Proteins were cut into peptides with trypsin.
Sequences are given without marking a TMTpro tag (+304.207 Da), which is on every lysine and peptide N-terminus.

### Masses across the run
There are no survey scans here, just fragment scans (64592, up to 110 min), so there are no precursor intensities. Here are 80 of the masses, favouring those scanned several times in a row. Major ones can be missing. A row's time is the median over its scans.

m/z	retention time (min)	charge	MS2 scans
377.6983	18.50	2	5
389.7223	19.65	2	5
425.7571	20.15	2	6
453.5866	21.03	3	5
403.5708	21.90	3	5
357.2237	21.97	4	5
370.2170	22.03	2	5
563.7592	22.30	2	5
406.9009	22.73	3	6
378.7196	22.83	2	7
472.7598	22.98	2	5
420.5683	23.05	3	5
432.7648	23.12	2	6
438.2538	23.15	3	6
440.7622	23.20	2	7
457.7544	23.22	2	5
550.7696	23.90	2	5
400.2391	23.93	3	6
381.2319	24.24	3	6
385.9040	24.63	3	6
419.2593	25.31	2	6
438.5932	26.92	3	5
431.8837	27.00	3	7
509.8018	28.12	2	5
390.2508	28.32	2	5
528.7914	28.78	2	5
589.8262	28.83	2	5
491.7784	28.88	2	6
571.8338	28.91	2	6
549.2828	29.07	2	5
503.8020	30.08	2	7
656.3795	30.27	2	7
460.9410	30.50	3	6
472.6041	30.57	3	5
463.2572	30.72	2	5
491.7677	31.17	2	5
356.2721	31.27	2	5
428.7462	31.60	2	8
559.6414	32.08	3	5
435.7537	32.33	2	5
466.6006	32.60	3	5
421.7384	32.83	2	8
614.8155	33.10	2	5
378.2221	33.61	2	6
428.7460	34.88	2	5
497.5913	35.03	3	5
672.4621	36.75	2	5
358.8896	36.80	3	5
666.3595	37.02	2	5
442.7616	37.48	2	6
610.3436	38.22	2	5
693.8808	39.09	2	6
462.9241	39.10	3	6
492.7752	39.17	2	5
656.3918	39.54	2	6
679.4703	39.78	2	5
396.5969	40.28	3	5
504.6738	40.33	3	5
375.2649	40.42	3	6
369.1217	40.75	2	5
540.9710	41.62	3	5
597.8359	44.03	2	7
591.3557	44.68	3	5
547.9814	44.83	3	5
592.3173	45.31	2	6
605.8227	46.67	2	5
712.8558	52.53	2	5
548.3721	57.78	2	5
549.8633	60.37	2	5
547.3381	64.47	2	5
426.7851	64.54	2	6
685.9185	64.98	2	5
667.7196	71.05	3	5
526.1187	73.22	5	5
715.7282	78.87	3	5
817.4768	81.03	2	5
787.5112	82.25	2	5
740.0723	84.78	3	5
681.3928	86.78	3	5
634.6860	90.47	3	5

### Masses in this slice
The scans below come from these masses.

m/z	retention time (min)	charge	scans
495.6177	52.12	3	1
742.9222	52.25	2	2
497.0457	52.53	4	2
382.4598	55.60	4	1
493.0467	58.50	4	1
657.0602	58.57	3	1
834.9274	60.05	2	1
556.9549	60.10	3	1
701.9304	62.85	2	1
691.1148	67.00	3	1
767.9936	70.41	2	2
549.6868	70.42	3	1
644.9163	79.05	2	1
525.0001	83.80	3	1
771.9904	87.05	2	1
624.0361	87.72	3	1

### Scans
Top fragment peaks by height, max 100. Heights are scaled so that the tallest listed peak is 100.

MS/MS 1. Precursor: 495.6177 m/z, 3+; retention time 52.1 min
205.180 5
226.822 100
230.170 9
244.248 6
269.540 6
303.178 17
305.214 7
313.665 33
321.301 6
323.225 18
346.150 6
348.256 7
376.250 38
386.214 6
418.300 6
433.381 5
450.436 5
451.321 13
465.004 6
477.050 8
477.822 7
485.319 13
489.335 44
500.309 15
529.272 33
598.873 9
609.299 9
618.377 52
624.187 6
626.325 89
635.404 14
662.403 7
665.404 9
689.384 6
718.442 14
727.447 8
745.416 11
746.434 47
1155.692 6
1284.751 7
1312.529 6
Suggested sequence: ALEQLPPEQR
Probability: 0.99
Runners-up: none
Identified fragments:
303.178	y2 +QR
529.272	y4 +PE
626.325	y5 +P
313.665	y5++
376.250	b1 +A
489.335	b2 +L
618.377	b3 +E
746.434	b4 +Q
609.299	y5-NH3
348.256	a1
718.442	a4
305.214	tag ion

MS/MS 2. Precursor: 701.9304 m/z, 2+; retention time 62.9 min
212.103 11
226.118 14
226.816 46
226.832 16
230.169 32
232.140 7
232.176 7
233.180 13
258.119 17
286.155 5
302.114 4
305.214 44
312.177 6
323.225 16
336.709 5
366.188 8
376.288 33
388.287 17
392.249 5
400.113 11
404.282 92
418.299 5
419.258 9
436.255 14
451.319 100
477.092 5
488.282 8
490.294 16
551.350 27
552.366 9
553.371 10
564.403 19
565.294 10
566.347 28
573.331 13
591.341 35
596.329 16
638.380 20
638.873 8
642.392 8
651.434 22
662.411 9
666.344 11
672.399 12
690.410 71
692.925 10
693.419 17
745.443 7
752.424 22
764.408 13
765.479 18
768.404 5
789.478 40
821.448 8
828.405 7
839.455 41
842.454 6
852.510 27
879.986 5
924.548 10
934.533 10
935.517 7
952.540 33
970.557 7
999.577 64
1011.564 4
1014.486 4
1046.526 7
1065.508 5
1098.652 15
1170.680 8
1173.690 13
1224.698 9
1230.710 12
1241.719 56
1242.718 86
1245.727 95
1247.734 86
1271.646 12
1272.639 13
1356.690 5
Suggested sequence: VFSNSIK
Probability: 0.99
Runners-up: none
Identified fragments:
451.319	y1 +K
564.403	y2 +I
651.434	y3 +S
765.479	y4 +N
852.510	y5 +S
999.577	y6 +F
404.282	b1 +V
551.350	b2 +F
638.380	b3 +S
752.424	b4 +N
839.455	b5 +S
952.540	b6 +I
821.448	b5-H2O
934.533	b6-H2O
935.517	b6-NH3
376.288	a1
924.548	a6
692.925	precursor-H2O++
693.419	precursor-NH3++
305.214	tag ion

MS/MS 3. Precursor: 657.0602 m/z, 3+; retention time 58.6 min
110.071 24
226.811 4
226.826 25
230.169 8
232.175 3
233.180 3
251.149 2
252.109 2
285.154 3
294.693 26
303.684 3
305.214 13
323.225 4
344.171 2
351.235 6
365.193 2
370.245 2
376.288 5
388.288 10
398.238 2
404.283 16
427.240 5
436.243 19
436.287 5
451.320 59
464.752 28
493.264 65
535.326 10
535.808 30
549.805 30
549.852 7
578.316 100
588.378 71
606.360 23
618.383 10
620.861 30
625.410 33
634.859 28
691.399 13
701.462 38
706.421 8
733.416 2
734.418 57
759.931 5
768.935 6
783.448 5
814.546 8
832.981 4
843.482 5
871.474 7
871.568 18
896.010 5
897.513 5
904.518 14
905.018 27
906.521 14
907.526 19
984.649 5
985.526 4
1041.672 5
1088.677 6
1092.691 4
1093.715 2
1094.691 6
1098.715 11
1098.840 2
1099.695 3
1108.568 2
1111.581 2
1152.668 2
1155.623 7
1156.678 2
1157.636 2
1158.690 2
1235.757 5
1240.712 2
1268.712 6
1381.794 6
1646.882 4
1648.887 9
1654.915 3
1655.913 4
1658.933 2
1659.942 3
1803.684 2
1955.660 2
Suggested sequence: VMAQHGGLGIIHK
Probability: 0.99
Runners-up: none
Identified fragments:
451.320	y1 +K
588.378	y2 +H
294.693	y2++
701.462	y3 +I
351.235	y3++
814.546	y4 +I
871.568	y5 +G
436.287	y5++
984.649	y6 +L
1041.672	y7 +G
549.852	y8++ +G
1235.757	y9 +H
618.383	y9++
783.448	y12++ +MAQ
404.283	b1 +V
535.326	b2 +M
606.360	b3 +A
734.418	b4 +Q
871.474	b5 +H
436.243	b5++
464.752	b6++ +G
985.526	b7 +G
493.264	b7++
549.805	b8++ +L
1155.623	b9 +G
578.316	b9++
1268.712	b10 +I
634.859	b10++
1381.794	b11 +I
691.399	b11++
759.931	b12++ +H
427.240	b5-H2O++
376.288	a1
706.421	a4
843.482	a5
1240.712	a10
251.149	IH internal
252.109	HGG internal
285.154	GGLG internal
365.193	HGGL internal
110.071	immonium H
305.214	tag ion

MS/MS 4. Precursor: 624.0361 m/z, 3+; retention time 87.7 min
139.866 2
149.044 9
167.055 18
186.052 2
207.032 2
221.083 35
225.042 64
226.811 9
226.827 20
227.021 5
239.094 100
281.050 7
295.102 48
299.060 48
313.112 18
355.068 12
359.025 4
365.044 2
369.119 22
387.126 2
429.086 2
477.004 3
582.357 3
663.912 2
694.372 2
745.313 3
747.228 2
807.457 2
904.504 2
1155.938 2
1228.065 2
Suggested sequence: no peptide assigned

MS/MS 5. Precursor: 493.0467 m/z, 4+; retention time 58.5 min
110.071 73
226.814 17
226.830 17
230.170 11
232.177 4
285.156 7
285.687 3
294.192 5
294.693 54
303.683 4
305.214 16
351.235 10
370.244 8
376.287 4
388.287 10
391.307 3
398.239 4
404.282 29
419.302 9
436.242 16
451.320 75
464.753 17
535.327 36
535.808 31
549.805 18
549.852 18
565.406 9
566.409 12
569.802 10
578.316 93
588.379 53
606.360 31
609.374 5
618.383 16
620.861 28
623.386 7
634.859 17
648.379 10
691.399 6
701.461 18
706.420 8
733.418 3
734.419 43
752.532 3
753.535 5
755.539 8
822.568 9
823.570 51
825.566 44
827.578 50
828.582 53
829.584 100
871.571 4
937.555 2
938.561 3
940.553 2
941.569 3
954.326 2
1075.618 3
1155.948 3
Same neutral mass as scan 3, in a different charge state and at about the same time. The peaks in common include scan 3's y1, y2, y2++, y3, y3++, y5, y8++ and y9++.
Suggested sequence: VMAQHGGLGIIHK
Probability: 0.99
Runners-up: none
Identified fragments:
451.320	y1 +K
588.379	y2 +H
294.693	y2++
701.461	y3 +I
351.235	y3++
871.571	y5 +GI
549.852	y8++ +GGL
618.383	y9++ +H
404.282	b1 +V
535.327	b2 +M
606.360	b3 +A
734.419	b4 +Q
436.242	b5++ +H
464.753	b6++ +G
549.805	b8++ +GL
578.316	b9++ +G
634.859	b10++ +I
691.399	b11++ +I
569.802	b9-NH3++
376.287	a1
706.420	a4
285.156	GGLG internal
110.071	immonium H
305.214	tag ion

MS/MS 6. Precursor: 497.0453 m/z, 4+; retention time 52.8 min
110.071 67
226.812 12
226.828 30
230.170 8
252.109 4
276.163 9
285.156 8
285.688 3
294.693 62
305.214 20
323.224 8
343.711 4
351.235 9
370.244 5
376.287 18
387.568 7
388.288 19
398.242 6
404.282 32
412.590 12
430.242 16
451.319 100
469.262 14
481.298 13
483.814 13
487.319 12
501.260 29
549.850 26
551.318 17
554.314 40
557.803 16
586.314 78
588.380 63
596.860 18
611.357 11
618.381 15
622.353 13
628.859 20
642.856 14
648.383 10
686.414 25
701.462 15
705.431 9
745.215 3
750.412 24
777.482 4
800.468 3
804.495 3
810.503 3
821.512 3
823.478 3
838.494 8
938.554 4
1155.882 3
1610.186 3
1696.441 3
Relative to scan 3, this peptide measures about 15.99 Da heavier. The peaks in common include scan 3's b1, y1, y2, y2++, y3, y3++, y8++ and y9++. Moved by the same mass, divided by the ion's charge: scan 3's b2 to 551.318, b3 to 622.353, b4 to 750.412, b7++ to 501.260, b8++ to 557.803.
Suggested sequence: VM(ox)AQHGGLGIIHK
Probability: 0.99
Runners-up: none
Identified fragments:
451.319	y1 +K
588.380	y2 +H
294.693	y2++
701.462	y3 +I
351.235	y3++
549.850	y8++
618.381	y9++ +H
412.590	y9+++
404.282	b1 +V
551.318	b2 +M(ox)
622.353	b3 +A
750.412	b4 +Q
501.260	b7++ +HGG
557.803	b8++ +L
586.314	b9++ +G
642.856	b10++ +I
487.319	b2-CH4SO
686.414	b4-CH4SO
823.478	b5-CH4SO
376.287	a1
252.109	HGG internal
285.156	GGLG internal
110.071	immonium H
305.214	tag ion

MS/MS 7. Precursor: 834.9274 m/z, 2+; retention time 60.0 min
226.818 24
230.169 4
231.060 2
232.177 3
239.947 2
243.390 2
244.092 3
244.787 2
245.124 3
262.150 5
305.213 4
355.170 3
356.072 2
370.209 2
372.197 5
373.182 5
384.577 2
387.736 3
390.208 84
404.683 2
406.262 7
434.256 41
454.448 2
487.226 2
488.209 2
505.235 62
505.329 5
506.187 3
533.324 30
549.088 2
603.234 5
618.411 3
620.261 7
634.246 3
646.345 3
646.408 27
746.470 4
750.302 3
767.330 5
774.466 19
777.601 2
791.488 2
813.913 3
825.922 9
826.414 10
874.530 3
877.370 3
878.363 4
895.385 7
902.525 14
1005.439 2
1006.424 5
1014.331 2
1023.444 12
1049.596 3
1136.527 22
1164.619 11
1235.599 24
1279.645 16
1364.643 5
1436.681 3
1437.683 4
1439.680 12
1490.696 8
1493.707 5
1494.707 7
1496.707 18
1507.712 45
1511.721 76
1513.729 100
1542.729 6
Suggested sequence: EVLQQFDDQSR
Probability: 0.99
Runners-up: none
Identified fragments:
262.150	y2 +SR
390.208	y3 +Q
505.235	y4 +D
620.261	y5 +D
767.330	y6 +F
895.385	y7 +Q
1023.444	y8 +Q
1136.527	y9 +L
1235.599	y10 +V
434.256	b1 +E
533.324	b2 +V
646.408	b3 +L
774.466	b4 +Q
902.525	b5 +Q
1049.596	b6 +F
1164.619	b7 +D
1279.645	b8 +D
245.124	y2-NH3
372.197	y3-H2O
373.182	y3-NH3
487.226	y4-H2O
488.209	y4-NH3
603.234	y5-NH3
750.302	y6-NH3
877.370	y7-H2O
878.363	y7-NH3
1005.439	y8-H2O
1006.424	y8-NH3
406.262	a1
505.329	a2
618.411	a3
746.470	a4
874.530	a5
825.922	precursor-H2O++
826.414	precursor-NH3++
231.060	DD internal
244.092	DQ internal
370.209	LQQ internal
506.187	QFDD internal
305.213	tag ion

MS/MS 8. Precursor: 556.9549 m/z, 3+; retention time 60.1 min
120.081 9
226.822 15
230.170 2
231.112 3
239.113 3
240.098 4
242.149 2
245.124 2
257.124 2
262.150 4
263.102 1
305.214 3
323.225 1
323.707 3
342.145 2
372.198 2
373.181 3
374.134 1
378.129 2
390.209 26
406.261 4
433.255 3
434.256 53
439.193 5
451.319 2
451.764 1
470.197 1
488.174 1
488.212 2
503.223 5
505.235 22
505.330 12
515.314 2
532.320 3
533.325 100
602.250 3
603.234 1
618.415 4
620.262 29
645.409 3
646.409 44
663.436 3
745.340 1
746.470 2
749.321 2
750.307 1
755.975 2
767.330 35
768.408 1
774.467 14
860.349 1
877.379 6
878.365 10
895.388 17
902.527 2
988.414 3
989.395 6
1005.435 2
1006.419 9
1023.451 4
The same neutral mass as scan 7, at another charge and at about the same time. Shared peaks include scan 7's b5, y2, y3, y4, y5, y6, y7 and y8.
Suggested sequence: EVLQQFDDQSR
Probability: 0.99
Runners-up: none
Identified fragments:
262.150	y2 +SR
390.209	y3 +Q
505.235	y4 +D
620.262	y5 +D
767.330	y6 +F
895.388	y7 +Q
1023.451	y8 +Q
434.256	b1 +E
533.325	b2 +V
646.409	b3 +L
774.467	b4 +Q
902.527	b5 +Q
245.124	y2-NH3
372.198	y3-H2O
373.181	y3-NH3
488.212	y4-NH3
602.250	y5-H2O
603.234	y5-NH3
749.321	y6-H2O
750.307	y6-NH3
877.379	y7-H2O
878.365	y7-NH3
439.193	y7-H2O++
1005.435	y8-H2O
1006.419	y8-NH3
503.223	y8-H2O++
515.314	b2-H2O
406.261	a1
505.330	a2
618.415	a3
746.470	a4
242.149	LQ internal
257.124	QQ internal
263.102	FD internal
378.129	FDD internal
120.081	immonium F
305.214	tag ion

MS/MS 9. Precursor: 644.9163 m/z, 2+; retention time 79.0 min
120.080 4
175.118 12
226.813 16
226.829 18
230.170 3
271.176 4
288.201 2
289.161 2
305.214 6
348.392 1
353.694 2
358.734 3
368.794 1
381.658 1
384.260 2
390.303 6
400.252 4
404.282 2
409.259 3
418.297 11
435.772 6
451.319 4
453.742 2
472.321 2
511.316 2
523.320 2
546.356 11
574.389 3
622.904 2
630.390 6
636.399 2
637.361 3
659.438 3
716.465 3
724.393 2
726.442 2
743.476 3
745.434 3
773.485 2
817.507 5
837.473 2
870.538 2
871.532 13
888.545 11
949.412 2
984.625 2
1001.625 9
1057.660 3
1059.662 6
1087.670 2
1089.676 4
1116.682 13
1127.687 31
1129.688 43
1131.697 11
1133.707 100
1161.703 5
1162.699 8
Suggested sequence: LQLGTALLR
Probability: 0.99
Runners-up: none
Identified fragments:
175.118	y1 +R
288.201	y2 +L
472.321	y4 +AL
630.390	y6 +GT
743.476	y7 +L
871.532	y8 +Q
418.297	b1 +L
546.356	b2 +Q
659.438	b3 +L
716.465	b4 +G
817.507	b5 +T
888.545	b6 +A
1001.625	b7 +L
271.176	y2-NH3
384.260	y3-NH3
726.442	y7-NH3
870.538	b6-H2O
390.303	a1
636.399	precursor-NH3++
305.214	tag ion

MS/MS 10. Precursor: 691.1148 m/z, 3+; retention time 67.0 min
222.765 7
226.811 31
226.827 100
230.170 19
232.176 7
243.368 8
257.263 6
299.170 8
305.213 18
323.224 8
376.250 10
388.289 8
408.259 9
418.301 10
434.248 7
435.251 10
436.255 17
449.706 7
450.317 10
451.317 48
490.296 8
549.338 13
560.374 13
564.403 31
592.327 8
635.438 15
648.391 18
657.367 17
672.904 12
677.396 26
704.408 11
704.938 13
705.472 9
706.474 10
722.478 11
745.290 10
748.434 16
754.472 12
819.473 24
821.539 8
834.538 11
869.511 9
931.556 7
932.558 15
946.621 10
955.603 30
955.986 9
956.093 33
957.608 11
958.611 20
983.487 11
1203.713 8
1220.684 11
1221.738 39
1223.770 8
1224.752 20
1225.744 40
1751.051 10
Suggested sequence: IKATGESIVLK
Probability: 0.99
Runners-up: none
Identified fragments:
451.317	y1 +K
564.403	y2 +L
1221.738	y9
418.301	b1 +I
648.391	b7++
704.938	b8++ +I
754.472	b9++ +V
1203.713	y9-H2O
305.213	tag ion
Probable co-eluting peptide: MLQAAIK [z=2] - b2 549.338, y3 635.438, b3 677.396, y4 706.474, b4 748.434, b5 819.473, y5 834.538, b6 932.558

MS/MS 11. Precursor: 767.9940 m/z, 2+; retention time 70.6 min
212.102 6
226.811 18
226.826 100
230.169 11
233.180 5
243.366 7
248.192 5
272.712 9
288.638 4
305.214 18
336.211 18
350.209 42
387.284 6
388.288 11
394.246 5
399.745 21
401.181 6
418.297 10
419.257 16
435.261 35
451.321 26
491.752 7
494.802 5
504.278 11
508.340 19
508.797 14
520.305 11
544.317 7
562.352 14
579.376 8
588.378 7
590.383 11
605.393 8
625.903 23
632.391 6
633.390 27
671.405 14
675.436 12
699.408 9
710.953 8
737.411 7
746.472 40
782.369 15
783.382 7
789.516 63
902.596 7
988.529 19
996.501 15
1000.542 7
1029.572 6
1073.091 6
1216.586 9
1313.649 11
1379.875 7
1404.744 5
Suggested sequence: NTLIPLQK
Probability: 0.99
Runners-up: none
Identified fragments:
451.321	y1 +K
579.376	y2 +Q
789.516	y4 +PL
902.596	y5 +I
508.340	y6++ +L
419.257	b1 +N
520.305	b2 +T
633.390	b3 +L
746.472	b4 +I
562.352	y2-NH3
675.436	y3-NH3
605.393	a3
305.214	tag ion

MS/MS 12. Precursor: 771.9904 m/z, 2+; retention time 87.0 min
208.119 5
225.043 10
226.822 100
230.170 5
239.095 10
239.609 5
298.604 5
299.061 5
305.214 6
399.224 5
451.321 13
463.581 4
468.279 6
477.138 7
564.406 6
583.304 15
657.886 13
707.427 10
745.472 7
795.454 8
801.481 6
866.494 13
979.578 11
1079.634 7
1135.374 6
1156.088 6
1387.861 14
Suggested sequence: YDLVAILK
Probability: 0.99
Runners-up: none
Identified fragments:
451.321	y1 +K
564.406	y2 +L
468.279	b1 +Y
583.304	b2 +D
795.454	b4 +LV
866.494	b5 +A
979.578	b6 +I
399.224	DLVA internal
305.214	tag ion

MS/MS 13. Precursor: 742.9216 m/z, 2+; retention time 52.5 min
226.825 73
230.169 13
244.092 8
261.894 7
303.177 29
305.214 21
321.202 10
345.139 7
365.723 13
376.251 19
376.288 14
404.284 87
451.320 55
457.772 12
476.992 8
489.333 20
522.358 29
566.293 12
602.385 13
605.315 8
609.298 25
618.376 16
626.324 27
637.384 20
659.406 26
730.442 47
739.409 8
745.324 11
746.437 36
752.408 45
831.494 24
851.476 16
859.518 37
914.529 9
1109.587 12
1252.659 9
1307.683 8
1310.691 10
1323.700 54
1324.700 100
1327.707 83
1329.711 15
The same neutral mass as scan 1, in a different charge state and at about the same time. The peaks in common include that scan's b1, b2, b3, b4, y2 and y5.
Suggested sequence: ALEQLPPEQR
Probability: 0.99
Runners-up: none
Identified fragments:
303.177	y2 +QR
626.324	y5 +PPE
739.409	y6 +L
1109.587	y9 +LEQ
376.251	b1 +A
489.333	b2 +L
618.376	b3 +E
746.437	b4 +Q
859.518	b5 +L
609.298	y5-NH3
305.214	tag ion
Probable co-eluting peptide: VPTGATTQDAEVDDAK [z=3] - y1 451.320, y2 522.358, b3 602.385, y3 637.384, b4 659.406, b5 730.442, y4 752.408, y5 851.476

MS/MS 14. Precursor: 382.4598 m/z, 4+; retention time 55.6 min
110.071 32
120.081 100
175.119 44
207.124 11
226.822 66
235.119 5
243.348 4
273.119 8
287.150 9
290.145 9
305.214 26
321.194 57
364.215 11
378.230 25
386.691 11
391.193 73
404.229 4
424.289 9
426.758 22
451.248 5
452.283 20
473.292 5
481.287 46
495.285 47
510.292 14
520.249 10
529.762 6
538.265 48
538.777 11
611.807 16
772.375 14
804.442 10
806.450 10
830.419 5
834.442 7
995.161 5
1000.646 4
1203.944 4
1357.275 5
Suggested sequence: FFRPHFTDR
Probability: 0.99
Runners-up: none
Identified fragments:
175.119	y1 +R
290.145	y2 +D
391.193	y3 +T
538.265	y4 +F
772.375	y6 +PH
386.691	y6++
452.283	b1 +F
378.230	b3++ +FR
426.758	b4++ +P
495.285	b5++ +H
273.119	y2-NH3
520.249	y4-H2O
529.762	y8-NH3++
424.289	a1
207.124	PH-CO internal
235.119	PH internal
110.071	immonium H
120.081	immonium F
305.214	tag ion

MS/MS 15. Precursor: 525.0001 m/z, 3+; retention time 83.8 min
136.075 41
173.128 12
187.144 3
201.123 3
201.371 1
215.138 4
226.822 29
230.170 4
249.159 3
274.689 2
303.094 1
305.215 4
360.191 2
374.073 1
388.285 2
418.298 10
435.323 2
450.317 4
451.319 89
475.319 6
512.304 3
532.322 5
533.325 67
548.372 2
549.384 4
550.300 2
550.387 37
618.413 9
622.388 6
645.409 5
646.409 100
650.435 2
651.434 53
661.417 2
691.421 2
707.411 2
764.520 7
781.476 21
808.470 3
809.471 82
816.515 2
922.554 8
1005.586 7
Suggested sequence: LDLYITVK
Probability: 0.99
Runners-up: none
Identified fragments:
451.319	y1 +K
550.387	y2 +V
651.434	y3 +T
764.520	y4 +I
418.298	b1 +L
533.325	b2 +D
646.409	b3 +L
809.471	b4 +Y
922.554	b5 +I
1005.586	b6-H2O
618.413	a3
781.476	a4
173.128	TV-CO internal
187.144	IT-CO internal
201.123	TV internal
215.138	IT internal
136.075	immonium Y
305.215	tag ion

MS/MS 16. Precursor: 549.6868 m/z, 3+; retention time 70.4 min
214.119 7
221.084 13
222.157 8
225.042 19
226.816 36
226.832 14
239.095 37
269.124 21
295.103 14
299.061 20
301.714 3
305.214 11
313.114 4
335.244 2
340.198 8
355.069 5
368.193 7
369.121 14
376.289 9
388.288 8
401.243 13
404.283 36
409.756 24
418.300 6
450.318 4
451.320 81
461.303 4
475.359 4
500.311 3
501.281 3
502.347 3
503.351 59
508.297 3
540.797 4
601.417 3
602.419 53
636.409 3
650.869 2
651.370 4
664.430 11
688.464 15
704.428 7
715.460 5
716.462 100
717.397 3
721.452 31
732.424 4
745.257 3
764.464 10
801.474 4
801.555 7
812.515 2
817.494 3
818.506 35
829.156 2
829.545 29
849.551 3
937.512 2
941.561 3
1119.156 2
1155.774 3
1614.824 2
Suggested sequence: VVVNLPGNVK
Probability: 0.99
Runners-up: none
Identified fragments:
451.320	y1 +K
664.430	y3 +NV
721.452	y4 +G
818.506	y5 +P
409.756	y5++
404.283	b1 +V
503.351	b2 +V
602.419	b3 +V
716.462	b4 +N
829.545	b5 +L
704.428	y4-NH3
801.474	y5-NH3
401.243	y5-NH3++
812.515	b5-NH3
376.289	a1
475.359	a2
688.464	a4
801.555	a5
214.119	VN internal
269.124	PGN internal
368.193	PGNV internal
305.214	tag ion

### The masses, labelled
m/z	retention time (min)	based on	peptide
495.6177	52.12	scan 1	ALEQLPPEQR
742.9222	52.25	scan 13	ALEQLPPEQR
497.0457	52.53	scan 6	VM(ox)AQHGGLGIIHK
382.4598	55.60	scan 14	FFRPHFTDR
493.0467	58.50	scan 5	VMAQHGGLGIIHK
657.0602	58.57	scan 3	VMAQHGGLGIIHK
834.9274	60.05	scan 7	EVLQQFDDQSR
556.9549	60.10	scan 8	EVLQQFDDQSR
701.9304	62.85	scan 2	VFSNSIK
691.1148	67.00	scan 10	IKATGESIVLK
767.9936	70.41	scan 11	NTLIPLQK
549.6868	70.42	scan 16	VVVNLPGNVK
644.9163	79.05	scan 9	LQLGTALLR
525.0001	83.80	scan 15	LDLYITVK
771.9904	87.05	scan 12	YDLVAILK
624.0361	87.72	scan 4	unlabelled